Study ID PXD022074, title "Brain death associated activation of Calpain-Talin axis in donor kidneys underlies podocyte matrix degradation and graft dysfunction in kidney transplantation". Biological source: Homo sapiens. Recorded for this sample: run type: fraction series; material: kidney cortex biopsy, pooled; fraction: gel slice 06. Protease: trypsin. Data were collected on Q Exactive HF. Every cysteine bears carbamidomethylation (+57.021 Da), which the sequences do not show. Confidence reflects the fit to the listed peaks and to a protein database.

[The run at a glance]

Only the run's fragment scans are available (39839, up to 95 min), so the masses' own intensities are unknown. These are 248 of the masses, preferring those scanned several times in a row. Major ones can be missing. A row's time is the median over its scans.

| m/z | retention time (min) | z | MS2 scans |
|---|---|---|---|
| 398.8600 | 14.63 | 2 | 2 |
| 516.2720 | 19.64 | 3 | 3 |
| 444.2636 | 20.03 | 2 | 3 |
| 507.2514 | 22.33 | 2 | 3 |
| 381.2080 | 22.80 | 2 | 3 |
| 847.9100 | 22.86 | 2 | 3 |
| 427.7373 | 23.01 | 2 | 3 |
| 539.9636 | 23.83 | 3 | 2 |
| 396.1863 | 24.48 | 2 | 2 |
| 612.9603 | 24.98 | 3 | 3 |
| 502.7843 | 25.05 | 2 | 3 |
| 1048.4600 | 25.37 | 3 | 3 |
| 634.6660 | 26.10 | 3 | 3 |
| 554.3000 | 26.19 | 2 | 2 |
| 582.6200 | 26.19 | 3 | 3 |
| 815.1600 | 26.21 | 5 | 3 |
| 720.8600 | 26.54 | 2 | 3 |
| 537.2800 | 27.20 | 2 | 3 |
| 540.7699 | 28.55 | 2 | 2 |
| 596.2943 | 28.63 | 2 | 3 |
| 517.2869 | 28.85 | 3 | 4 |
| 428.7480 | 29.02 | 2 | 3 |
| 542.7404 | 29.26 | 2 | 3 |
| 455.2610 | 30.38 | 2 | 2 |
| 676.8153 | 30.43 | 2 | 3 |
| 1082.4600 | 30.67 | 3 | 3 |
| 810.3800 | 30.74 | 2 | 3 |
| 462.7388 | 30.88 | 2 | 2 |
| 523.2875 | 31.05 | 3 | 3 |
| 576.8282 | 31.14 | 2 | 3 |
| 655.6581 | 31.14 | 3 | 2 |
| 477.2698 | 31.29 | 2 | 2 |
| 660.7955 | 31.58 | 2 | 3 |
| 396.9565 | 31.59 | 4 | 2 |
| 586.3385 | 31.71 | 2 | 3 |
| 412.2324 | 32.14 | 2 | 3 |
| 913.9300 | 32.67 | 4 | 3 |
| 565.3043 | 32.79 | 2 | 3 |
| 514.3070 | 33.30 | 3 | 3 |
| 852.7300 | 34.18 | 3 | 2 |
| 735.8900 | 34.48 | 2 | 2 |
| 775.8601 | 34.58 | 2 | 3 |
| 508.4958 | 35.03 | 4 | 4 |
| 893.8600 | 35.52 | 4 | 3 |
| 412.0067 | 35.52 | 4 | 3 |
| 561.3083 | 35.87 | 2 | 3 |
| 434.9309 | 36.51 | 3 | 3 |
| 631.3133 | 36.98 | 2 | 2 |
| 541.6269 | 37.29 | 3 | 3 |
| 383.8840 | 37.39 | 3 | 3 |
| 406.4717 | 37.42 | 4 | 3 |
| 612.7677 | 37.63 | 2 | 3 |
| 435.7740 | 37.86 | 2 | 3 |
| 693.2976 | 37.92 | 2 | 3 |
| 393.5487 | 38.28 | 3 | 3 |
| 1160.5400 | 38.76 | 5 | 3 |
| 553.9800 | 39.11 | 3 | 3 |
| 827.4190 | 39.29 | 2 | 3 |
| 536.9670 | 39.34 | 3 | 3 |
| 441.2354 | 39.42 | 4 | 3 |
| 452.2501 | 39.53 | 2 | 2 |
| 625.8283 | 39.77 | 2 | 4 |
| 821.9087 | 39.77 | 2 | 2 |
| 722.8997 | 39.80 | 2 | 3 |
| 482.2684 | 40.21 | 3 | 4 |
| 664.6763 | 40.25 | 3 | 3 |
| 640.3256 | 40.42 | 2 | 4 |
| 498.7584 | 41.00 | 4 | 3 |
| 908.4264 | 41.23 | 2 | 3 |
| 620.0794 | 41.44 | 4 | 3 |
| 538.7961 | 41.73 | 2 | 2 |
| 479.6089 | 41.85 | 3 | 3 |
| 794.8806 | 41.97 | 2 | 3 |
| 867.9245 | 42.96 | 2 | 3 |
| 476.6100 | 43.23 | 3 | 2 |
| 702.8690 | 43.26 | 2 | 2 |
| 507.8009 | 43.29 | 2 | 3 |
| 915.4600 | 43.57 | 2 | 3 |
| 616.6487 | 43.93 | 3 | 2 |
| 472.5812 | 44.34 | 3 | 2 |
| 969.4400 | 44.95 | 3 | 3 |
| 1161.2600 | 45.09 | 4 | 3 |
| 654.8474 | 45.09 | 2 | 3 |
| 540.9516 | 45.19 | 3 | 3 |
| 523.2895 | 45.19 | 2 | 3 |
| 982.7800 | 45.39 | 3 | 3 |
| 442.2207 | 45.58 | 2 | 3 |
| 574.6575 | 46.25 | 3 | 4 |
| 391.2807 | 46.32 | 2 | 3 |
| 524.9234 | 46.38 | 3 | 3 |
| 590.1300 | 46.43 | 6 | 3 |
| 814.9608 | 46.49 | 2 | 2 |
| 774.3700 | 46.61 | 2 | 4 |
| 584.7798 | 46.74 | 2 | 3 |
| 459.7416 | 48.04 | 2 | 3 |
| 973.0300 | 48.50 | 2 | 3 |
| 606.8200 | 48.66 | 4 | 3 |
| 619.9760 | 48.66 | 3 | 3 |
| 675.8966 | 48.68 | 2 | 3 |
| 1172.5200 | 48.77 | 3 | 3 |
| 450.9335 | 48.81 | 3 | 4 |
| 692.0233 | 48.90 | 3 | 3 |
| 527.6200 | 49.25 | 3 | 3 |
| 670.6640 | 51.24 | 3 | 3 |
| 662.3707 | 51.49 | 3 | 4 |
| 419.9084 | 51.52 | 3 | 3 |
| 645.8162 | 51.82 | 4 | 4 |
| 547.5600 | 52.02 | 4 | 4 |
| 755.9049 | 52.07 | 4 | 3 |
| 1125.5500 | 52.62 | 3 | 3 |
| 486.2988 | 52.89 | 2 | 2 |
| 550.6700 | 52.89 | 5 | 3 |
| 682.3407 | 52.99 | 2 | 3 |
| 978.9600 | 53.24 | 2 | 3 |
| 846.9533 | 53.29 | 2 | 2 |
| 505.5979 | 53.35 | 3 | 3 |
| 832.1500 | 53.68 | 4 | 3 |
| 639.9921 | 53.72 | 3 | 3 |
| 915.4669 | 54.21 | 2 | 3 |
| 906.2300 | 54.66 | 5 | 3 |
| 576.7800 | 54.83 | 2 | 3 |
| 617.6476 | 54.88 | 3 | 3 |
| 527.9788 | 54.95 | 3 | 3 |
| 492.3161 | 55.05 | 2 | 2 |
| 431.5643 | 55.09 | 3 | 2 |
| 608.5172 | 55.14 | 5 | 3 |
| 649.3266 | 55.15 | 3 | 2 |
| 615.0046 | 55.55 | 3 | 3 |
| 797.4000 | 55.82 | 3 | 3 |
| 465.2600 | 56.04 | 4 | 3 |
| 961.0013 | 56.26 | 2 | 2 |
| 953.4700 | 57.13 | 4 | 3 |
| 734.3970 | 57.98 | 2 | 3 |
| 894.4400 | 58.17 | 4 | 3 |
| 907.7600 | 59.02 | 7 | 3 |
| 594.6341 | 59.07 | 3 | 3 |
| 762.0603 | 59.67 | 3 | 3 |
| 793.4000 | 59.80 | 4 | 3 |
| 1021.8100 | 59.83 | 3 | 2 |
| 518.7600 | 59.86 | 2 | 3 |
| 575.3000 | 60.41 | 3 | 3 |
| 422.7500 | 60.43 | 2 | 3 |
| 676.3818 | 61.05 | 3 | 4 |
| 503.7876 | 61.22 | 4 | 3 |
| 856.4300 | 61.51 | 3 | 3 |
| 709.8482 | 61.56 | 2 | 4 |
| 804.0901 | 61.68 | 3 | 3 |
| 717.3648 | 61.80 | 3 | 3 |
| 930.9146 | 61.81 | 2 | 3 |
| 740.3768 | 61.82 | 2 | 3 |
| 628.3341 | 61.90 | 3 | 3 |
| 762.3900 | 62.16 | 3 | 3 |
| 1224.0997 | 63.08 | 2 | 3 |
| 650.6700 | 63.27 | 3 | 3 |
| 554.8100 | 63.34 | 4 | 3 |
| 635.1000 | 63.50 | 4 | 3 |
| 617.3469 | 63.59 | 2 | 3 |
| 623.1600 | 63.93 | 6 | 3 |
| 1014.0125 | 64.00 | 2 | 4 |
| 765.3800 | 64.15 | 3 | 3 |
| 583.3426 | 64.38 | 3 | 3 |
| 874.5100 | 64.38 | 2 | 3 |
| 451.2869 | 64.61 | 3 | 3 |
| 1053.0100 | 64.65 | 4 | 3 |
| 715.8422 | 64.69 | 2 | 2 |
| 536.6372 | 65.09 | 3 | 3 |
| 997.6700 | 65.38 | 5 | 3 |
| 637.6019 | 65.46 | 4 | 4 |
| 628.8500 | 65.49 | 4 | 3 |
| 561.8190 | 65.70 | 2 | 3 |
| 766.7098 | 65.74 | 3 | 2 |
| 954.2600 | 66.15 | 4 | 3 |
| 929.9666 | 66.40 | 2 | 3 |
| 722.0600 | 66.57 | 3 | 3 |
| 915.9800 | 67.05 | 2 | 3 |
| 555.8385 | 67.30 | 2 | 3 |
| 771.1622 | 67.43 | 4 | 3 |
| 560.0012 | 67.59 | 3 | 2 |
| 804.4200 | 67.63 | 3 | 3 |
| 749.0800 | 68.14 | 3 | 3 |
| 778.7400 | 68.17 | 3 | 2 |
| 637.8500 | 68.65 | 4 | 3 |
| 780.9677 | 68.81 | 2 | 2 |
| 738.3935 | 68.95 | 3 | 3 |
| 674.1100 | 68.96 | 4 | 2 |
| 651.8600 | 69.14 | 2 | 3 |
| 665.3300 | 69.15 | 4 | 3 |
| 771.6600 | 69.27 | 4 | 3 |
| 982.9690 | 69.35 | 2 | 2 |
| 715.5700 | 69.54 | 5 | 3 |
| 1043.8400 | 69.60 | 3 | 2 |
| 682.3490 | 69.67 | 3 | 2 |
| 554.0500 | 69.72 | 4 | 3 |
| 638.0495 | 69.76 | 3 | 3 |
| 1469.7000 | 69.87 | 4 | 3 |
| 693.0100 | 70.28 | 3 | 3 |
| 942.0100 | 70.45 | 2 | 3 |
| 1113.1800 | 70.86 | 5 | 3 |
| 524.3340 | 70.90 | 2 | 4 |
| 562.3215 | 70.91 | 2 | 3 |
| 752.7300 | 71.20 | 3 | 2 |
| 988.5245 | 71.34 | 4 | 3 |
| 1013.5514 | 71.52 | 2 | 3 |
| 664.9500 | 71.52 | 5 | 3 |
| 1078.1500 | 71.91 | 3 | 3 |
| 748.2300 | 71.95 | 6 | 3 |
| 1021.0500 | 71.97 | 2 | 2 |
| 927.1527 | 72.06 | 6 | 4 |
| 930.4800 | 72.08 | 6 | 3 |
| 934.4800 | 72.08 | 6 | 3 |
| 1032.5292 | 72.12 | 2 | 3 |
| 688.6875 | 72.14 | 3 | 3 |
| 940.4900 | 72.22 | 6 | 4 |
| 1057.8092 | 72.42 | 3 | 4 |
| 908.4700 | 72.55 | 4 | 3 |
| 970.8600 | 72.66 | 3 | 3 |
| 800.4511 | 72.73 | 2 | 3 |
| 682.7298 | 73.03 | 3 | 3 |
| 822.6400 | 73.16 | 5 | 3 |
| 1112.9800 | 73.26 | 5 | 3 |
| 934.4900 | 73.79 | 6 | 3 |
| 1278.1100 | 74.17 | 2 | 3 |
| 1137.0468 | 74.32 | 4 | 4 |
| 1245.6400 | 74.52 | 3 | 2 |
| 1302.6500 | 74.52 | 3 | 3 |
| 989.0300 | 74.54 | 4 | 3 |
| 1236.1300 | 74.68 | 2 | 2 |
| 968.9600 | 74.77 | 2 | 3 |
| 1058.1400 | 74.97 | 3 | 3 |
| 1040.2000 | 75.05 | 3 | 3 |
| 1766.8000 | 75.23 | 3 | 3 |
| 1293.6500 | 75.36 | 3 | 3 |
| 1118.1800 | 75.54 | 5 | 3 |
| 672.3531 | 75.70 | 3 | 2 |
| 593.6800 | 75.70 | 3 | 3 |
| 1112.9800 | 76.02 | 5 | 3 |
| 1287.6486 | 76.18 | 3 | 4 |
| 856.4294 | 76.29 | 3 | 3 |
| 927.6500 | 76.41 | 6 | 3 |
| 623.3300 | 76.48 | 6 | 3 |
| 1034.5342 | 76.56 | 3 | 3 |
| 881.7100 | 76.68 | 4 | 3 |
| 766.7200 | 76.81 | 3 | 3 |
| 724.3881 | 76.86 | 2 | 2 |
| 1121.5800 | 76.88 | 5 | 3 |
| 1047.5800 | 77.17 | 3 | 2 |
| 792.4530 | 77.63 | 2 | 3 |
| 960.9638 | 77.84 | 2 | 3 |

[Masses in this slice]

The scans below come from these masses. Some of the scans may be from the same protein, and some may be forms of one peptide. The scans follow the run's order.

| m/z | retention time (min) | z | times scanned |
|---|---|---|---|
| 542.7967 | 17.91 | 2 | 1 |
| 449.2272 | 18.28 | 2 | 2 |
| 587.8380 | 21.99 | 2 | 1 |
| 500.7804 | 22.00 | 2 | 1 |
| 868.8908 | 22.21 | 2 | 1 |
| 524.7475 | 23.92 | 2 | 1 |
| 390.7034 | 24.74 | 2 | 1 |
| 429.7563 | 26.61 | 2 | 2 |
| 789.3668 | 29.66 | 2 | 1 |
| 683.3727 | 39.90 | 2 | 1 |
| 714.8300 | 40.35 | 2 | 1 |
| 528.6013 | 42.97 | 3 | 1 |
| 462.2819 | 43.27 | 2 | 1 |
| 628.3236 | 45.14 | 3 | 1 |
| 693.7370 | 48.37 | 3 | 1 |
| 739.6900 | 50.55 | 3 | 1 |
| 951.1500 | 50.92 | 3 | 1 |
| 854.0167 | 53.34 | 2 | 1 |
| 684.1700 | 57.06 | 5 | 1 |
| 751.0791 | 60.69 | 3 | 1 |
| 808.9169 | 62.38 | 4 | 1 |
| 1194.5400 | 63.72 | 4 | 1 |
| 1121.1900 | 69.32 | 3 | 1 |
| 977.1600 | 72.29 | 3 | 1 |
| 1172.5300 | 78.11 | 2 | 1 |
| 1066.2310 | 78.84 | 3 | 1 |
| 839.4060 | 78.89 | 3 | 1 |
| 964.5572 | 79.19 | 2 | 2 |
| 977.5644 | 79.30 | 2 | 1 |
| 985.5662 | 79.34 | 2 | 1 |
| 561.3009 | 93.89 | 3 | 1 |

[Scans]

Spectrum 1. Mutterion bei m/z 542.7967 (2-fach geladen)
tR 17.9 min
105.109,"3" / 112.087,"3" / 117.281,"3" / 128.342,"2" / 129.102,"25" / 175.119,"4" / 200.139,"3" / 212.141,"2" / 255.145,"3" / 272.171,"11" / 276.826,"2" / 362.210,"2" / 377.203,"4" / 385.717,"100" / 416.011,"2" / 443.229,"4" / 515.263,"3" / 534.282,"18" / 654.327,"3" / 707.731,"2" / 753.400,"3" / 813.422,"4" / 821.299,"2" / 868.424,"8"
Call: AKDVRENPR, 99%
Protein: Hypoxia up-regulated protein 1 (HYOU1, Q9Y4L1)
Peaks accounted for:
175.119 y1
272.171 y2
515.263 y4
385.717 y6(2+)
443.229 y7(2+)
200.139 b2
813.422 b7
255.145 y2-NH3
654.327 y5-NH3
753.400 y6-NH3
377.203 y6-NH3(2+)
868.424 y7-NH3
534.282 precursor-NH3(2+)
112.087 immonium R-NH3

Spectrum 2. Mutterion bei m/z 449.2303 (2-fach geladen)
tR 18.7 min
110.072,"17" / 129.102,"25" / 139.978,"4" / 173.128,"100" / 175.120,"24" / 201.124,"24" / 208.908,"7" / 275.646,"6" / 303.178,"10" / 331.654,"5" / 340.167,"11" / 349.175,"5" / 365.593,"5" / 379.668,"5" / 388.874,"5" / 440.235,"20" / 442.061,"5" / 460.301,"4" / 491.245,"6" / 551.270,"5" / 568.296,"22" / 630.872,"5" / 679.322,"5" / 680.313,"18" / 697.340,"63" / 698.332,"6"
Call: SLEQHQR, 99%
Protein: Multimerin-2 (MMRN2, Q9H8L6)
Peaks accounted for:
175.120 y1
303.178 y2
440.235 y3
568.296 y4
697.340 y5
349.175 y5(2+)
201.124 b2
551.270 y4-NH3
679.322 y5-H2O
680.313 y5-NH3
340.167 y5-H2O(2+)
173.128 a2
110.072 immonium H

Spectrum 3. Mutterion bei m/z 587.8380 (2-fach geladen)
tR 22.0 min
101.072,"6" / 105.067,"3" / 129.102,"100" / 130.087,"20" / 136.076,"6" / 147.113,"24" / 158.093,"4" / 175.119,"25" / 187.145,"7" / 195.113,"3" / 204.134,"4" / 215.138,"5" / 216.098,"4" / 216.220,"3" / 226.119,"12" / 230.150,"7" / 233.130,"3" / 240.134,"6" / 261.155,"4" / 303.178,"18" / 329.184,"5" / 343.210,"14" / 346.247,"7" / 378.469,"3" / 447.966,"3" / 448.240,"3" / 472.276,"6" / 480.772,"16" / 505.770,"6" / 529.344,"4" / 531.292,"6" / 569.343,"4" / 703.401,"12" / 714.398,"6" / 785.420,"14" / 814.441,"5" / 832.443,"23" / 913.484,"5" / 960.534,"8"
Call: LTKELEDAKK, 99%
Protein: Protein diaphanous homolog 1 (DIAPH1, O60610)
Peaks accounted for:
147.113 y1
346.247 y3
703.401 y6
832.443 y7
960.534 y8
480.772 y8(2+)
531.292 y9(2+)
215.138 b2
472.276 b4
714.398 b6
129.102 y1-H2O
130.087 y1-NH3
814.441 y7-H2O
505.770 b9-H2O(2+)
187.145 a2

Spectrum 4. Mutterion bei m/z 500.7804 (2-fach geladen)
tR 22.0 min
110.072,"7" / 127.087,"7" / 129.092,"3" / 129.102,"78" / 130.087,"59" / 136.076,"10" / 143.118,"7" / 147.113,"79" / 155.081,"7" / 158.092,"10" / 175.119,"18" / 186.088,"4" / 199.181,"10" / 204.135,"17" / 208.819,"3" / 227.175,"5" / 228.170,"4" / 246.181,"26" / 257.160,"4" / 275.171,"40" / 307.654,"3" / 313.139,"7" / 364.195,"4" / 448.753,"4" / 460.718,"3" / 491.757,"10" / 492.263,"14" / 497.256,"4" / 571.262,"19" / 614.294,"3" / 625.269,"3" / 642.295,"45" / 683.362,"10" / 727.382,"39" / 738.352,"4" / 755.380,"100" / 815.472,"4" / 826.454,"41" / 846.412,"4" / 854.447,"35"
Call: NANRDALVK, 99%
Protein: 1-phosphatidylinositol 4,5-bisphosphate phosphodiesterase gamma-2 (PLCG2, P16885)
Peaks accounted for:
147.113 y1
246.181 y2
815.472 y7
186.088 b2
571.262 b5
642.295 b6
755.380 b7
854.447 b8
129.102 y1-H2O
130.087 y1-NH3
228.170 y2-H2O
625.269 b6-NH3
313.139 b6-NH3(2+)
738.352 b7-NH3
158.092 a2
727.382 a7
826.454 a8
492.263 precursor-NH3(2+)

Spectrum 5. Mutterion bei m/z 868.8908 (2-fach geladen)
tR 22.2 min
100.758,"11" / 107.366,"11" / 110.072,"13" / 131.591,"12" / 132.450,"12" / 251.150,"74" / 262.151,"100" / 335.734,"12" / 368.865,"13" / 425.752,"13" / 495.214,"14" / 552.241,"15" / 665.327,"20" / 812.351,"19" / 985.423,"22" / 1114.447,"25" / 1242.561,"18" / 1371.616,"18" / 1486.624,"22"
Call: LHDEKEETAGSYDSR, 99%
Protein: Protein diaphanous homolog 1 (DIAPH1, O60610)
Peaks accounted for:
262.151 y2
985.423 y9
1114.447 y10
1242.561 y11
1371.616 y12
1486.624 y13
812.351 y14(2+)
251.150 b2
495.214 b4
110.072 immonium H

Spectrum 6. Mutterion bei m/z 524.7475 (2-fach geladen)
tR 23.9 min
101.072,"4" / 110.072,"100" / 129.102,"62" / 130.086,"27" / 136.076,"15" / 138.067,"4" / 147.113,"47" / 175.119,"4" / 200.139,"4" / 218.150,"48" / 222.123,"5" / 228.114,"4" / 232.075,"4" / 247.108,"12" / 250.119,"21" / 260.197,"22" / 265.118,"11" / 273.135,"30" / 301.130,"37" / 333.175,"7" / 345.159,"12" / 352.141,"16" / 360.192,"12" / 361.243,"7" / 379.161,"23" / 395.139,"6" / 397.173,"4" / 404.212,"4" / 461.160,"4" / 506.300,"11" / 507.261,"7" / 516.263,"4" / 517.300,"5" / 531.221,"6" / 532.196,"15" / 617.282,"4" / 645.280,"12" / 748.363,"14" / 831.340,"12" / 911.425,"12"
Call: HYCAIADAK, 99%
Protein: 1-phosphatidylinositol 4,5-bisphosphate phosphodiesterase gamma-2 (PLCG2, P16885)
Peaks accounted for:
147.113 y1
218.150 y2
333.175 y3
404.212 y4
517.300 y5
748.363 y7
911.425 y8
301.130 b2
461.160 b3
532.196 b4
645.280 b5
831.340 b7
129.102 y1-H2O
130.086 y1-NH3
200.139 y2-H2O
273.135 a2
617.282 a5
232.075 int CA
345.159 int CAI
395.139 int YCA
110.072 immonium H
136.076 immonium Y

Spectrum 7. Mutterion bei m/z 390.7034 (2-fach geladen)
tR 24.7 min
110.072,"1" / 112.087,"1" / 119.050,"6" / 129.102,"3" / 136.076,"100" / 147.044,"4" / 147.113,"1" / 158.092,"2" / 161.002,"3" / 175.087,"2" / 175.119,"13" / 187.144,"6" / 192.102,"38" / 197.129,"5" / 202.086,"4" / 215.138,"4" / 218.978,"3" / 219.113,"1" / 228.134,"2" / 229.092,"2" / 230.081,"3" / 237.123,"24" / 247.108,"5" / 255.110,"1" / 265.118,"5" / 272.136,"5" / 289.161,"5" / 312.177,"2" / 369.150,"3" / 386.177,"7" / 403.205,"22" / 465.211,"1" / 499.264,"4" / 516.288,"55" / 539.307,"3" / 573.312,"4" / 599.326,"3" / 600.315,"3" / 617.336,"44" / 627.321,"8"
Call: YTANGVR, 25% / TYANGVR, 20%
These differ by one swap of neighbours.
Fragments explained for the leading candidate:
175.119 y1
516.288 y5
617.336 y6
265.118 b2
158.092 y1-NH3
499.264 y5-NH3
599.326 y6-H2O
600.315 y6-NH3
247.108 b2-H2O
237.123 a2
112.087 immonium R-NH3
136.076 immonium Y

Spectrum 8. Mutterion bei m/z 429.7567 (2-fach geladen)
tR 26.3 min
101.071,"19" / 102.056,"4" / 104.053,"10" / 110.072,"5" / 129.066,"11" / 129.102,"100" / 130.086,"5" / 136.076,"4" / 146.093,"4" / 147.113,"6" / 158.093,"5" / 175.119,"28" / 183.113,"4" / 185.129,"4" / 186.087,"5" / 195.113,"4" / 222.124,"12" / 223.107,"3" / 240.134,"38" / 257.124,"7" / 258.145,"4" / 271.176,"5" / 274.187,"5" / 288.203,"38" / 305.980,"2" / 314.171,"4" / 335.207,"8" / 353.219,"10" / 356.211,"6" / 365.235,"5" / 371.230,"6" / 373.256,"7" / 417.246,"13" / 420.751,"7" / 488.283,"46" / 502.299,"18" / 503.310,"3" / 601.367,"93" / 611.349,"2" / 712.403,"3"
Call: EKLAELR, 99%
Protein: Hypoxia up-regulated protein 1 (HYOU1, Q9Y4L1)
Peaks accounted for:
175.119 y1
288.203 y2
417.246 y3
488.283 y4
601.367 y5
365.235 y6(2+)
258.145 b2
371.230 b3
158.093 y1-NH3
271.176 y2-NH3
240.134 b2-H2O
353.219 b3-H2O
102.056 a1
420.751 precursor-H2O(2+)
185.129 int LA
314.171 int LAE

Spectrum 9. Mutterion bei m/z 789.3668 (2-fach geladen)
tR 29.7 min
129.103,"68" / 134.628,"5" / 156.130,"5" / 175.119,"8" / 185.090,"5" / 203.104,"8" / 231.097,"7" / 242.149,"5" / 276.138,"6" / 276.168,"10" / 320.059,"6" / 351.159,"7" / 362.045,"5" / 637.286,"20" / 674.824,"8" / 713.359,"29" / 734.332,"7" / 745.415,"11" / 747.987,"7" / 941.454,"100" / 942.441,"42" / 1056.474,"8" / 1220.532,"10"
Call: TEKYDPMPPESQR, 99%
Protein: 1-phosphatidylinositol 4,5-bisphosphate phosphodiesterase gamma-2 (PLCG2, P16885)
Peaks accounted for:
175.119 y1
713.359 y6
941.454 y8
1056.474 y9
231.097 b2
637.286 b5
734.332 b6
203.104 a2

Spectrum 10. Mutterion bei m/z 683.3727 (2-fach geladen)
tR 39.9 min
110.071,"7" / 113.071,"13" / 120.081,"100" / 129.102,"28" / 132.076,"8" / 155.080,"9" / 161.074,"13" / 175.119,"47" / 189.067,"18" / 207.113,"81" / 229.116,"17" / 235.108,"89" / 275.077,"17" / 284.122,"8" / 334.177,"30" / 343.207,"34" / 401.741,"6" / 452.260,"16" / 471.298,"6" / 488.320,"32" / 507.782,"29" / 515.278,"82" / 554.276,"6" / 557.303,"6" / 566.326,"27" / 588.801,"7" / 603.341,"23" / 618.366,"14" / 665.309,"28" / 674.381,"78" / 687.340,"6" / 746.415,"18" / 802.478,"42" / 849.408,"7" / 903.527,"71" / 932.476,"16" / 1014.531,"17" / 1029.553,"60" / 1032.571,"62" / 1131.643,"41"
Call: SFVETKADSIIR, 99%
Protein: 1-phosphatidylinositol 4,5-bisphosphate phosphodiesterase gamma-2 (PLCG2, P16885)
Peaks accounted for:
175.119 y1
488.320 y4
603.341 y5
674.381 y6
802.478 y7
401.741 y7(2+)
903.527 y8
452.260 y8(2+)
1032.571 y9
1131.643 y10
566.326 y10(2+)
235.108 b2
334.177 b3
471.298 y4-NH3
507.782 y9-H2O(2+)
207.113 a2
120.081 immonium F

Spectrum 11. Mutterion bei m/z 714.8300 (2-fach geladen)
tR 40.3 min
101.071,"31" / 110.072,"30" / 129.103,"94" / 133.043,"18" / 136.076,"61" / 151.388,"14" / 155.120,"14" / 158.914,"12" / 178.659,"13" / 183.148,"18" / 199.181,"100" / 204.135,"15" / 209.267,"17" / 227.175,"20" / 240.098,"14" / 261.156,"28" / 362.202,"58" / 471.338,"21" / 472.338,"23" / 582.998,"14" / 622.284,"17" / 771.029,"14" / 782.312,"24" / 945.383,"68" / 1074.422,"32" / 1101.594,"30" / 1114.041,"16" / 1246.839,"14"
Call: LLQEYCMETGGK, 99%
Protein: 1-phosphatidylinositol 4,5-bisphosphate phosphodiesterase gamma-2 (PLCG2, P16885)
Peaks accounted for:
204.135 y2
261.156 y3
362.202 y4
622.284 y6
782.312 y7
945.383 y8
1074.422 y9
227.175 b2
129.103 y1-H2O
199.181 a2
101.071 immonium Q
133.043 immonium C(cam)
136.076 immonium Y

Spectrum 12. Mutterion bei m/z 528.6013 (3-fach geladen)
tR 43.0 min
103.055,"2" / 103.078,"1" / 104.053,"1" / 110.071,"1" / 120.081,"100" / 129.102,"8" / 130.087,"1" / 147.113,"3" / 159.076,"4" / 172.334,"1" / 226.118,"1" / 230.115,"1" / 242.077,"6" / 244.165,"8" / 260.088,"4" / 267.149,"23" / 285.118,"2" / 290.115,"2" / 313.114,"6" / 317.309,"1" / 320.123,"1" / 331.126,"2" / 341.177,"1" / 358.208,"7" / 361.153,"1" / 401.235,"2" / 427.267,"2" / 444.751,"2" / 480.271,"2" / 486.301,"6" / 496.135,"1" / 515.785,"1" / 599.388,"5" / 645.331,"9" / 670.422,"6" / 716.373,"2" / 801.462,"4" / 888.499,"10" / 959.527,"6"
Call: FFGDSAASMAIKNPK, 99%
Protein: Hypoxia up-regulated protein 1 (HYOU1, Q9Y4L1)
Peaks accounted for:
147.113 y1
244.165 y2
358.208 y3
486.301 y4
599.388 y5
670.422 y6
801.462 y7
401.235 y7(2+)
888.499 y8
444.751 y8(2+)
959.527 y9
480.271 y9(2+)
515.785 y10(2+)
645.331 y13(2+)
129.102 y1-H2O
130.087 y1-NH3
341.177 y3-NH3
267.149 a2
159.076 int SA
230.115 int SAA
242.077 int GDS-H2O
260.088 int GDS
290.115 int ASM
320.123 int FGD
331.126 int GDSA
361.153 int AASM
427.267 int AIKN
104.053 immonium M
120.081 immonium F

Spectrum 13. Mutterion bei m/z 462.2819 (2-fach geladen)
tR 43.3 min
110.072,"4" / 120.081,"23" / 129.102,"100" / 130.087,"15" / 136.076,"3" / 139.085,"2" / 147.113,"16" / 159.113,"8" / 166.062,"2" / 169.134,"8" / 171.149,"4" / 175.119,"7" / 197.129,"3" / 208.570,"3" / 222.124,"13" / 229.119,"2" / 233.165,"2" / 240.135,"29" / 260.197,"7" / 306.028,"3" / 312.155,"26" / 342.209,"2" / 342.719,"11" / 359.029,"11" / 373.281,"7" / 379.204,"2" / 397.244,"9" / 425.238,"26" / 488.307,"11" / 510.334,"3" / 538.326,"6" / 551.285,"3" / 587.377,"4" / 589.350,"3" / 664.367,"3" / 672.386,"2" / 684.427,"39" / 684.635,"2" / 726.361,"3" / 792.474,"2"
Call: [-17.0265]-QKPVDLLK, 99%
Protein: 1-phosphatidylinositol 4,5-bisphosphate phosphodiesterase gamma-2 (PLCG2, P16885)
Peaks accounted for:
147.113 y1
260.197 y2
373.281 y3
488.307 y4
587.377 y5
684.427 y6
342.719 y6(2+)
240.135 b2
551.285 b5
664.367 b6
129.102 y1-H2O
130.087 y1-NH3
222.124 b2-H2O
312.155 int PVD
425.238 int PVDL
538.326 int PVDLL

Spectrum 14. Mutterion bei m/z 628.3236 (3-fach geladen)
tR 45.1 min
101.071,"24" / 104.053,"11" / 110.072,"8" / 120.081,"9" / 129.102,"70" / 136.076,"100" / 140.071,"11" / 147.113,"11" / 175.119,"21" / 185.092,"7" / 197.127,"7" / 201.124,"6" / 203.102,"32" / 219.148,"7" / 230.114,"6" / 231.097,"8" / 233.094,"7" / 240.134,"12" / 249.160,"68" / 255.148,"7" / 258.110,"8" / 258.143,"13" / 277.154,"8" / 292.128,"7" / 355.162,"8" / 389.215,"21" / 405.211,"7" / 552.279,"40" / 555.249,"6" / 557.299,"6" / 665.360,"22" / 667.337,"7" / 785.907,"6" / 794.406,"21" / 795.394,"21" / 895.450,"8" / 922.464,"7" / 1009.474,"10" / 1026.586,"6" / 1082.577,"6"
Call: LYQEKDALQEIYNQK, 99%
Protein: 1-acyl-sn-glycerol-3-phosphate acyltransferase gamma (AGPAT3, Q9NRZ7)
Peaks accounted for:
147.113 y1
389.215 y3
552.279 y4
665.360 y5
794.406 y6
922.464 y7
277.154 b2
405.211 b3
129.102 y1-H2O
258.143 y2-NH3
795.394 y13-NH3(2+)
249.160 a2
230.114 int QE-CO
258.110 int QE
292.128 int YQ
101.071 immonium Q
136.076 immonium Y

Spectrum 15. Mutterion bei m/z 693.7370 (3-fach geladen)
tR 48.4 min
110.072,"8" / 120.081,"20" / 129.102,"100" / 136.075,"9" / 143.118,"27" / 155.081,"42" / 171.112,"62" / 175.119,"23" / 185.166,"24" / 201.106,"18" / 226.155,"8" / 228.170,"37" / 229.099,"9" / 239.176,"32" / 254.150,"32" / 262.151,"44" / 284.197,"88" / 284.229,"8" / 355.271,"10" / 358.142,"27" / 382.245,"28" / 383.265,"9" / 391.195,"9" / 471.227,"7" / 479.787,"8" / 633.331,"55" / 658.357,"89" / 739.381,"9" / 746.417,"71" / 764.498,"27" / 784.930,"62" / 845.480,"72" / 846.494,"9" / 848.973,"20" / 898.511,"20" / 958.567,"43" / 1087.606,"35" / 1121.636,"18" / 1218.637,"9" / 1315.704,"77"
Call: VAIVKPGVPMEIVLNKESR, 99%
Protein: Hypoxia up-regulated protein 1 (HYOU1, Q9Y4L1)
Peaks accounted for:
175.119 y1
262.151 y2
391.195 y3
633.331 y5
746.417 y6
845.480 y7
958.567 y8
479.787 y8(2+)
1087.606 y9
1218.637 y10
1315.704 y11
658.357 y11(2+)
784.930 y14(2+)
848.973 y15(2+)
898.511 y16(2+)
171.112 b2
284.197 b3
383.265 b4
764.498 b8
1121.636 b11
143.118 a2
355.271 a4
155.081 int PG
201.106 int PM-CO
226.155 int KP
228.170 int VK
229.099 int PM
254.150 int PGV
358.142 int PME
382.245 int VKPG
471.227 int PMEI

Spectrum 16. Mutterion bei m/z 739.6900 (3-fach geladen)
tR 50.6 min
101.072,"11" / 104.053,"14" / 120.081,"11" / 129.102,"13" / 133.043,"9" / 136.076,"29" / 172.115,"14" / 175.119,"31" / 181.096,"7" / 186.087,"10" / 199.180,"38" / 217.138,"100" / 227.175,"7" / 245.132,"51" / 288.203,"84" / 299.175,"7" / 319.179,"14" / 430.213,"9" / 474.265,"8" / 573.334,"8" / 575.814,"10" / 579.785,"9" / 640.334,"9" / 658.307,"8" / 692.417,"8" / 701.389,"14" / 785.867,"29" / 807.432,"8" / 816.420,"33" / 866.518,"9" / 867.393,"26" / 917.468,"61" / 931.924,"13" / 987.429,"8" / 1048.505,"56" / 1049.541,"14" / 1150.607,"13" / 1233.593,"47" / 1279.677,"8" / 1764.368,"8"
Call: LLQEYCMETGGKDGTFLVR, 90%
Protein: 1-phosphatidylinositol 4,5-bisphosphate phosphodiesterase gamma-2 (PLCG2, P16885)
Peaks accounted for:
175.119 y1
692.417 y6
807.432 y7
1150.607 y11
575.814 y11(2+)
1279.677 y12
640.334 y12(2+)
785.867 y14(2+)
867.393 y15(2+)
931.924 y16(2+)
227.175 b2
987.429 y17-NH3(2+)
199.180 a2
101.072 immonium Q
104.053 immonium M
120.081 immonium F
133.043 immonium C(cam)
136.076 immonium Y
Probably co-isolated: MLGQMTDQVADLR (2+, m/z 739.36): b2 245.132, y2 288.203, b4 430.213, y4 474.265, y5 573.334, y6 701.389, y7 816.420, y8 917.468, y9 1048.505, y11 1233.593

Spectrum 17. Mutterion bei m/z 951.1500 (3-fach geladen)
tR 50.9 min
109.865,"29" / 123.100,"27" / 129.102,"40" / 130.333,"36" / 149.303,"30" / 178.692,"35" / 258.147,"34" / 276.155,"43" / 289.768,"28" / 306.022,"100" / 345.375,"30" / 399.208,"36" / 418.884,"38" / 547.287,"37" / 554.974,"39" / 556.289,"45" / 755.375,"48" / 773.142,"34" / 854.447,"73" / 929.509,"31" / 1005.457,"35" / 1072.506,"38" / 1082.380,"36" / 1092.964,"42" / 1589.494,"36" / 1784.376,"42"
Call: NANRDALVKEFSVNENQLQLYQEK via the M+1 peak, 25% / NANRDALVKEFSVN[+0.9840]ENQLQLYQEK, 10% / NANRDALVKEFSVNEN[+0.9840]QLQLYQEK, 10% / NANRDALVKEFSVNENQLQLYQ[+0.9840]EK, 5%
Deamidation and a 13C precursor both add about 1 Da.
Protein: 1-phosphatidylinositol 4,5-bisphosphate phosphodiesterase gamma-2 (PLCG2, P16885), if the peptide is right
Fragments explained for the leading candidate:
276.155 y2
755.375 b7
854.447 b8
556.289 b10(2+)
129.102 y1-H2O
258.147 y2-H2O
547.287 b10-H2O(2+)

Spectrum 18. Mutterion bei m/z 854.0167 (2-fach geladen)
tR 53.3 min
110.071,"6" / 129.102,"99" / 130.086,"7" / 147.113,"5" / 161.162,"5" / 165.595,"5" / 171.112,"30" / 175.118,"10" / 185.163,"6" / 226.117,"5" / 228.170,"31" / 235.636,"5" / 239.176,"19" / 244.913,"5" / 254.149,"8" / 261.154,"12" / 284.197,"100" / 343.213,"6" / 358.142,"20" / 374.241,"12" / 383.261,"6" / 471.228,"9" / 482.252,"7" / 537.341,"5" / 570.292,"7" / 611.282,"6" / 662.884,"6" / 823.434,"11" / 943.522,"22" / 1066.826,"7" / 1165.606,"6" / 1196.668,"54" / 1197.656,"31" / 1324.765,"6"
Compared with scan 15, this peptide measures about 372.17 Da lighter. Recurring here: scan 15's b2, b3 and b4. Moved by the same mass, divided by the ion's charge: that scan's y5 to 261.154 (y2 here), y6 to 374.241 (y3 here), y11 to 943.522 (y8 here), y15(2+) to 662.884 (y12(2+) here).
Call: VAIVKPGVPMEIVLNK, 99%
Protein: Hypoxia up-regulated protein 1 (HYOU1, Q9Y4L1)
Peaks accounted for:
147.113 y1
261.154 y2
374.241 y3
943.522 y8
1196.668 y11
1324.765 y12
662.884 y12(2+)
171.112 b2
284.197 b3
383.261 b4
129.102 y1-H2O
130.086 y1-NH3
228.170 int VK
254.149 int PGV
358.142 int PME
471.228 int PMEI
570.292 int PMEIV
611.282 int PGVPME

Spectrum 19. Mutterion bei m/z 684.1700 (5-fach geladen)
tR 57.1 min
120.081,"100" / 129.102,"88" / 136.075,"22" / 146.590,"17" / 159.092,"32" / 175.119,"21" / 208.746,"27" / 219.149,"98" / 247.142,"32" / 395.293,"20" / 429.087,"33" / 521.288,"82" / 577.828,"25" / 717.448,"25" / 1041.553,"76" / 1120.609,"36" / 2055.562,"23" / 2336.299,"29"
Call: AFKEVFGDLLLTKPTEASADQLPSPSQLREK via the M+1 peak, 55%
Protein: 1-phosphatidylinositol 4,5-bisphosphate phosphodiesterase gamma-2 (PLCG2, P16885), if the peptide is right
Peaks accounted for:
1041.553 y9
521.288 y9(2+)
577.828 y10(2+)
1120.609 b10
129.102 y1-H2O
219.149 int VF-CO
247.142 int VF
120.081 immonium F

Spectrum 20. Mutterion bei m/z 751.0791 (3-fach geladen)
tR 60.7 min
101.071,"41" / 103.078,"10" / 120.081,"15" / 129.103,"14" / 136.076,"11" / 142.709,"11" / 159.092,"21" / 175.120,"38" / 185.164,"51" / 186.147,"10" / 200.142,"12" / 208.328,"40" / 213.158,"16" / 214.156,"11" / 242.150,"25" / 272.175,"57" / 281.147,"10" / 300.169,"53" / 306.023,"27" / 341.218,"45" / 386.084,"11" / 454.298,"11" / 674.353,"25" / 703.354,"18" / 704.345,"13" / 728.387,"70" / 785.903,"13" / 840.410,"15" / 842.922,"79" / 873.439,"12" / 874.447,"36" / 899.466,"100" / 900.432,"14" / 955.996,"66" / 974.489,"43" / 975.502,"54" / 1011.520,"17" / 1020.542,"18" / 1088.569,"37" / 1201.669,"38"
Call: VLQLINDNTATALSYGVFRR, 90%
Protein: Hypoxia up-regulated protein 1 (HYOU1, Q9Y4L1)
Peaks accounted for:
175.120 y1
728.387 y13(2+)
785.903 y14(2+)
842.922 y15(2+)
899.466 y16(2+)
955.996 y17(2+)
213.158 b2
341.218 b3
454.298 b4
1011.520 y18-NH3(2+)
185.164 a2
214.156 int LQ-CO
242.150 int LQ
101.071 immonium Q
120.081 immonium F
136.076 immonium Y

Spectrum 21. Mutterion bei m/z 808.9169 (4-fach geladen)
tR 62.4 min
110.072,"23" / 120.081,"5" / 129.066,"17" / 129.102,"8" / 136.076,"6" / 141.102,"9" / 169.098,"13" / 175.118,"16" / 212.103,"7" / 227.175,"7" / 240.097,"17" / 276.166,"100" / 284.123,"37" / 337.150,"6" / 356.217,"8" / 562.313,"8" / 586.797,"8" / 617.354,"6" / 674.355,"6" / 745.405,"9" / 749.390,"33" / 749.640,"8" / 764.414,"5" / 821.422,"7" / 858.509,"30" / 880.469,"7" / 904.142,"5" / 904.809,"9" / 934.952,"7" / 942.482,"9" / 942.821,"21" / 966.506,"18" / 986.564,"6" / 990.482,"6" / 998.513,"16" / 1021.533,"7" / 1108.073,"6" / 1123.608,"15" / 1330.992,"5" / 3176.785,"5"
Call: [-17.0265]-QQPADAAARPGVHETLNEIQHQLQLLDTR, 90%
Protein: EMILIN-1 (EMILIN1, Q9Y6C2)
Peaks accounted for:
175.118 y1
276.166 y2
617.354 y5
858.509 y7
986.564 y8
1123.608 y9
562.313 y9(2+)
880.469 y23(3+)
904.142 y24(3+)
942.482 y25(3+)
998.513 y27(3+)
240.097 b2
337.150 b3
934.952 b18(2+)
212.103 a2
141.102 int PA-CO
169.098 int PA
227.175 int LL
284.123 int PAD
110.072 immonium H
942.821 y25(3+) iso1

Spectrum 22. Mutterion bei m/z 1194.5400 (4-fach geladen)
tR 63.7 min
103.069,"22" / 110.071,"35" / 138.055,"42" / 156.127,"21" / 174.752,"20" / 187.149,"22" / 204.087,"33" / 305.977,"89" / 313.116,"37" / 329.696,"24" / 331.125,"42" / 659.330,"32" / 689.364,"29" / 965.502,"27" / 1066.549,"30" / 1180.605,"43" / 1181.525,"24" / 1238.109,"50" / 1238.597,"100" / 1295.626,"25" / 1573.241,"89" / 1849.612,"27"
Call: ENSIWDEKYDAVDMQDMNN[+0.9840]PLSHYWISSSHNTYLTGDQLR via the M+1 peak, 30% / ENSIWDEKYDAVDMQDMNNPLSHYWISSSHNTYLTGDQLR via the M+2 peak, 25%
Deamidation and a 13C precursor both add about 1 Da.
Protein: 1-phosphatidylinositol 4,5-bisphosphate phosphodiesterase gamma-2 (PLCG2, P16885), if the peptide is right
Fragments explained for the leading candidate:
689.364 y6
965.502 y8
1066.549 y9
1180.605 y10
659.330 y11(2+)
1238.109 y21(2+)
1295.626 y22(2+)
331.125 b3
313.116 b3-H2O
110.071 immonium H

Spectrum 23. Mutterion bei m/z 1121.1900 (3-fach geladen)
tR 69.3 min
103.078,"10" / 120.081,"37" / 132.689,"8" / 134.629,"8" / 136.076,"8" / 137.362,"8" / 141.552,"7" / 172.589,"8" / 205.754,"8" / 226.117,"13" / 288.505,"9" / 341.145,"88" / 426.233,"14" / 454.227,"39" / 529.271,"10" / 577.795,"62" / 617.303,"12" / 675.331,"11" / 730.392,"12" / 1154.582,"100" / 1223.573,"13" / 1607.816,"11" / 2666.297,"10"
Call: LSFSDDIEQTMEEEVPQDIPPTELHFGEK via the M+1 peak, 55%
Protein: 1-phosphatidylinositol 4,5-bisphosphate phosphodiesterase gamma-2 (PLCG2, P16885), if the peptide is right
Peaks accounted for:
617.303 y5
730.392 y6
529.271 y9(2+)
1154.582 y10
577.795 y10(2+)
1607.816 y14
226.117 int PQ
341.145 int PQD
454.227 int EVPQ
120.081 immonium F

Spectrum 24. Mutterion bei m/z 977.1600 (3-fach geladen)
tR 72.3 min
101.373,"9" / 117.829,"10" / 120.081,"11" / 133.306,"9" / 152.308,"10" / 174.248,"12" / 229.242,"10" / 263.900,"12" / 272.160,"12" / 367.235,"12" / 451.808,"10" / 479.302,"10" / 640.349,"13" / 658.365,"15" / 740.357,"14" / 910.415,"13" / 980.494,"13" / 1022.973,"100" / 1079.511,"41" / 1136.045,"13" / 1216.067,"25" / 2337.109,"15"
Call: LLSALCILPQPEDMNERVLEAMTER via the M+1 peak, 60%
Protein: Protein diaphanous homolog 1 (DIAPH1, O60610), if the peptide is right
Peaks accounted for:
910.415 y15(2+)
1022.973 y17(2+)
1079.511 y18(2+)
1136.045 y19(2+)
1216.067 y20(2+)
658.365 b6
367.235 b4-H2O
640.349 b6-H2O
272.160 int LSA

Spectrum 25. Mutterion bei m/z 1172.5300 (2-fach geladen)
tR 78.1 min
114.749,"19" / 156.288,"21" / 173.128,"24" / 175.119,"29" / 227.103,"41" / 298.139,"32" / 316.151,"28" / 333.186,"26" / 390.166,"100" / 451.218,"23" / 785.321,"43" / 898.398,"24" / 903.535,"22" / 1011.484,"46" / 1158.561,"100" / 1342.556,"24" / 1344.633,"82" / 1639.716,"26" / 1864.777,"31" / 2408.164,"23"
Call: LSDYPEYMWFLLYCEGTR via the M+1 peak, 90%
Protein: 1-acyl-sn-glycerol-3-phosphate acyltransferase gamma (AGPAT3, Q9NRZ7)
Peaks accounted for:
175.119 y1
333.186 y3
785.321 y6
898.398 y7
1011.484 y8
1158.561 y9
1344.633 y10
316.151 b3
298.139 b3-H2O
173.128 a2
227.103 int PE
390.166 int YPE

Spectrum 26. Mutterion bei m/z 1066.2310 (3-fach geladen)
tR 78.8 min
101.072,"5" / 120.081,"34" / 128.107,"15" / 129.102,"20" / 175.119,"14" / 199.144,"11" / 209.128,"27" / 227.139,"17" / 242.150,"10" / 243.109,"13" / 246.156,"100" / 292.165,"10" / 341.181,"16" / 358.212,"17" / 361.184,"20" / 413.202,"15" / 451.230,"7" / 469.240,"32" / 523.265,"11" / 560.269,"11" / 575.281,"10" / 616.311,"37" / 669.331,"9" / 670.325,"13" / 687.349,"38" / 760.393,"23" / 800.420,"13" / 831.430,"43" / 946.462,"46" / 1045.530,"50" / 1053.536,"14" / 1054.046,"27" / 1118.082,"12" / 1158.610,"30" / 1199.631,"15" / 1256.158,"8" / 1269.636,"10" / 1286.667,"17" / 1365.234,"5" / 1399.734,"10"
Call: [+42.0106]-LANQFAIYKPVTDFFLQLVDAGKVDDAR, 90%
Protein: Leucine-rich PPR motif-containing protein, mitochondrial (LRPPRC, P42704)
Peaks accounted for:
175.119 y1
246.156 y2
361.184 y3
575.281 y5
760.393 y7
831.430 y8
946.462 y9
1045.530 y10
523.265 y10(2+)
1158.610 y11
1286.667 y12
1399.734 y13
1053.536 y19(2+)
227.139 b2
341.181 b3
469.240 b4
616.311 b5
687.349 b6
800.420 b7
1269.636 y12-NH3
209.128 b2-H2O
451.230 b4-H2O
669.331 b6-H2O
670.325 b6-NH3
128.107 a1
199.144 a2
242.150 int LQ
243.109 int NQ
292.165 int YK
413.202 int PVTD
560.269 int PVTDF
101.072 immonium Q
120.081 immonium F
1054.046 y19(2+) iso1

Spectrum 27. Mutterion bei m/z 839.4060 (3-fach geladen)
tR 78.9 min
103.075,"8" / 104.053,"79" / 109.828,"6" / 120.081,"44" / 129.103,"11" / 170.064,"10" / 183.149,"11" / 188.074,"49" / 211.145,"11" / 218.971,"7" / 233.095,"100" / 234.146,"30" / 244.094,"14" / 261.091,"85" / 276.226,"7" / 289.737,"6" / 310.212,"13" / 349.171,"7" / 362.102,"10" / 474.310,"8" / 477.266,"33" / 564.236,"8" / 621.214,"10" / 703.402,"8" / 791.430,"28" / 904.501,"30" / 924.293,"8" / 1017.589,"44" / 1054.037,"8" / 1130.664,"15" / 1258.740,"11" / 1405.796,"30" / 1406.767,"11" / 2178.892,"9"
Call: MEMDDFNEVFQILLNTVKDSK, 99%
Protein: Protein diaphanous homolog 1 (DIAPH1, O60610)
Peaks accounted for:
234.146 y2
349.171 y3
477.266 y4
791.430 y7
904.501 y8
1017.589 y9
1130.664 y10
1258.740 y11
1405.796 y12
703.402 y12(2+)
261.091 b2
129.103 y1-H2O
1054.037 y18-H2O(2+)
233.095 a2
244.094 int NE
362.102 int MDD
104.053 immonium M
120.081 immonium F

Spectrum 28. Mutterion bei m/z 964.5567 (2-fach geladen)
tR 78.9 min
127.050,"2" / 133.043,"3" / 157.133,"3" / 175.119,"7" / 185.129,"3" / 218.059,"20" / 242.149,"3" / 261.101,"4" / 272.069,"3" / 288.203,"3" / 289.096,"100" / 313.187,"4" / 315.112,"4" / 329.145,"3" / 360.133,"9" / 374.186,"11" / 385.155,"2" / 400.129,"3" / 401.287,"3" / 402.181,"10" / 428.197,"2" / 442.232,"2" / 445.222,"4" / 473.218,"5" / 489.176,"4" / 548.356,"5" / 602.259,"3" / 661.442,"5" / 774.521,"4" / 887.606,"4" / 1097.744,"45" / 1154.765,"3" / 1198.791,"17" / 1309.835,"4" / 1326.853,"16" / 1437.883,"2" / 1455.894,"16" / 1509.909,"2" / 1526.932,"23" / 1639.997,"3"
Call: CGAIAEQTPILLLFLLR, 99%
Protein: Leucine-rich PPR motif-containing protein, mitochondrial (LRPPRC, P42704)
Peaks accounted for:
175.119 y1
288.203 y2
401.287 y3
548.356 y4
661.442 y5
774.521 y6
887.606 y7
1097.744 y9
1198.791 y10
1326.853 y11
1455.894 y12
1526.932 y13
218.059 b2
289.096 b3
402.181 b4
473.218 b5
602.259 b6
1309.835 y11-NH3
1437.883 y12-H2O
1509.909 y13-NH3
133.043 a1
261.101 a3
374.186 a4
445.222 a5
157.133 int AI-CO
185.129 int AI
242.149 int GAI
313.187 int GAIA
329.145 int AEQ
442.232 int IAEQ

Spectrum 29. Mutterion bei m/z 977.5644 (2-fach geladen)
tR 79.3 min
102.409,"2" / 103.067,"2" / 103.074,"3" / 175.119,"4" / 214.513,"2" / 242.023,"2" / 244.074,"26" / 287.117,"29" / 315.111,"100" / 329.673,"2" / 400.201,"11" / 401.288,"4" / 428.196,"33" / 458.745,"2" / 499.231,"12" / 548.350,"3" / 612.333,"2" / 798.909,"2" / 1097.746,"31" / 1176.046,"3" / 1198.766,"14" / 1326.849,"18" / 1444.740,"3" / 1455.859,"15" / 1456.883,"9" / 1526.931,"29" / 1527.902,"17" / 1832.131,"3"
Compared with scan 28, the neutral mass is about 26.02 Da heavier. The peaks in common include scan 28's y1, y3, y4, y9, y11 and y13. Moved by the same mass: scan 28's b2 to 244.074, b3 to 315.111, b4 to 428.196, b5 to 499.231.
Call: [+26.0157]-CGAIAEQTPILLLFLLR, 90%
Protein: Leucine-rich PPR motif-containing protein, mitochondrial (LRPPRC, P42704)
Peaks accounted for:
175.119 y1
401.288 y3
548.350 y4
1097.746 y9
1326.849 y11
1526.931 y13
244.074 b2
315.111 b3
428.196 b4
499.231 b5
287.117 a3
400.201 a4

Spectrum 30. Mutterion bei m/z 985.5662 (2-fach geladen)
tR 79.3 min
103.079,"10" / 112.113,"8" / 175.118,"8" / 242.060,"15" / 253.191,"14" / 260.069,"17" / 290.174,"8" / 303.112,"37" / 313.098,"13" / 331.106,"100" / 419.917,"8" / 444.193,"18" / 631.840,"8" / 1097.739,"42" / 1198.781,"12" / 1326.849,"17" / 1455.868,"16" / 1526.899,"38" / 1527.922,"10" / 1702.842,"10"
Compared with scan 28, the neutral mass is about 42.02 Da heavier. Recurring here: scan 28's y1, y9, y10 and y11. Shifted by that mass: that scan's b3 to 331.106, b4 to 444.193.
Call: [+42.0106]-CGAIAEQTPILLLFLLR, 80%
Protein: Leucine-rich PPR motif-containing protein, mitochondrial (LRPPRC, P42704), if the peptide is right
Peaks accounted for:
175.118 y1
1097.739 y9
1198.781 y10
1326.849 y11
260.069 b2
331.106 b3
444.193 b4
242.060 b2-H2O
313.098 b3-H2O
303.112 a3

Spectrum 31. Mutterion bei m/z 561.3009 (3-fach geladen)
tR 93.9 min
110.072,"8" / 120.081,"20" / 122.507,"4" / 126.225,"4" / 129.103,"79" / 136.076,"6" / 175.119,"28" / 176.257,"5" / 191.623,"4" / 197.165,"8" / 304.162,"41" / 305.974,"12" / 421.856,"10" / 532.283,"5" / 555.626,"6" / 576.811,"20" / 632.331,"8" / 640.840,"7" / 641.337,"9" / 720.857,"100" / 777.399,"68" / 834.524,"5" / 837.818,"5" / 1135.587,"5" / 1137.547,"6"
Call: KLCQGLFFRVEER, 99%
Protein: Hypoxia up-regulated protein 1 (HYOU1, Q9Y4L1)
Peaks accounted for:
175.119 y1
304.162 y2
576.811 y9(2+)
640.840 y10(2+)
720.857 y11(2+)
777.399 y12(2+)
1135.587 y9-NH3
632.331 y10-NH3(2+)
555.626 precursor-NH3(3+)
120.081 immonium F
641.337 y10(2+) iso1

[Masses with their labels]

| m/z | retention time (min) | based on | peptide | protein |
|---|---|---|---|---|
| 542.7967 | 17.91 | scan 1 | AKDVRENPR | HYOU1 |
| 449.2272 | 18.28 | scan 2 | SLEQHQR | MMRN2 |
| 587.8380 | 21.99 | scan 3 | LTKELEDAKK | DIAPH1 |
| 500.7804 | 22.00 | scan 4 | NANRDALVK | PLCG2 |
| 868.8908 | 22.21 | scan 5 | LHDEKEETAGSYDSR | DIAPH1 |
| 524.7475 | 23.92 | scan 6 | HYCAIADAK | PLCG2 |
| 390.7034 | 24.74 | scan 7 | YTANGVR (only a guess) | - |
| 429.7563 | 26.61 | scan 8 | EKLAELR | HYOU1 |
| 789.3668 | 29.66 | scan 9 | TEKYDPMPPESQR | PLCG2 |
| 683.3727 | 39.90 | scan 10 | SFVETKADSIIR | PLCG2 |
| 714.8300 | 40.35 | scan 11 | LLQEYCMETGGK | PLCG2 |
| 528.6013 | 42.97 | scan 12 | FFGDSAASMAIKNPK | HYOU1 |
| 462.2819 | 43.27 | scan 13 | [-17.0265]-QKPVDLLK | PLCG2 |
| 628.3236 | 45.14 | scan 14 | LYQEKDALQEIYNQK | AGPAT3 |
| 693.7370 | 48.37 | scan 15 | VAIVKPGVPMEIVLNKESR | HYOU1 |
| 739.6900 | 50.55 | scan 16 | LLQEYCMETGGKDGTFLVR | PLCG2 |
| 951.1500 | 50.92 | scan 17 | NANRDALVKEFSVNENQLQLYQEK via the M+1 peak (only a guess) | PLCG2, if the peptide is right |
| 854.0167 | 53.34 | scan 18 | VAIVKPGVPMEIVLNK | HYOU1 |
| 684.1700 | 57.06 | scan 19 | AFKEVFGDLLLTKPTEASADQLPSPSQLREK via the M+1 peak (uncertain) | PLCG2, if the peptide is right |
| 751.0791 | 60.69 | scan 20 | VLQLINDNTATALSYGVFRR | HYOU1 |
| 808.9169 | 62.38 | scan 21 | [-17.0265]-QQPADAAARPGVHETLNEIQHQLQLLDTR | EMILIN1 |
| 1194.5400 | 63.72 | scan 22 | ENSIWDEKYDAVDMQDMNN[+0.9840]PLSHYWISSSHNTYLTGDQLR via the M+1 peak (only a guess) | PLCG2, if the peptide is right |
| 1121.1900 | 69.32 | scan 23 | LSFSDDIEQTMEEEVPQDIPPTELHFGEK via the M+1 peak (uncertain) | PLCG2, if the peptide is right |
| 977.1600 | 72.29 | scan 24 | LLSALCILPQPEDMNERVLEAMTER via the M+1 peak (uncertain) | DIAPH1, if the peptide is right |
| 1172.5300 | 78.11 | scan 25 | LSDYPEYMWFLLYCEGTR via the M+1 peak | AGPAT3 |
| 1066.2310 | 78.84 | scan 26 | [+42.0106]-LANQFAIYKPVTDFFLQLVDAGKVDDAR | LRPPRC |
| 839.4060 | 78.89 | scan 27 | MEMDDFNEVFQILLNTVKDSK | DIAPH1 |
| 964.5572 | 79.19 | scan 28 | CGAIAEQTPILLLFLLR | LRPPRC |
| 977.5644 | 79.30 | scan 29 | [+26.0157]-CGAIAEQTPILLLFLLR | LRPPRC |
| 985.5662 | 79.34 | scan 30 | [+42.0106]-CGAIAEQTPILLLFLLR (uncertain) | LRPPRC, if the peptide is right |
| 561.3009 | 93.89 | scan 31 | KLCQGLFFRVEER | HYOU1 |

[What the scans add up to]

- Scans 1, 8, 12, 15, 18, 20 and 31: 7 peptides of Hypoxia up-regulated protein 1 (HYOU1, Q9Y4L1). These scans cover residues 47-65, 80-94, 199-218, 296-304 and 796-815 of its 999 residues.
- Scans 3, 5 and 27: 3 peptides of Protein diaphanous homolog 1 (DIAPH1, O60610). These scans cover residues 198-212, 385-405 and 551-560 of its 1272 residues. Scan 24 may belong here too.
- Scans 4, 6, 9, 10, 11, 13 and 16: 7 peptides of 1-phosphatidylinositol 4,5-bisphosphate phosphodiesterase gamma-2 (PLCG2, P16885). These scans cover residues 494-502, 546-564, 957-976, 1045-1057 and 1225-1233 of its 1265 residues. Scans 17, 19, 22 and 23 may belong here too.
- Scans 14 and 25: 2 peptides of 1-acyl-sn-glycerol-3-phosphate acyltransferase gamma (AGPAT3, Q9NRZ7). These scans cover residues 162-179 and 277-291 of its 376 residues.
- Scans 26, 28 and 29: 2 peptides of Leucine-rich PPR motif-containing protein, mitochondrial (LRPPRC, P42704). These scans cover residues 1244-1271 and 1277-1293 of its 1394 residues. Scan 30 may belong here too.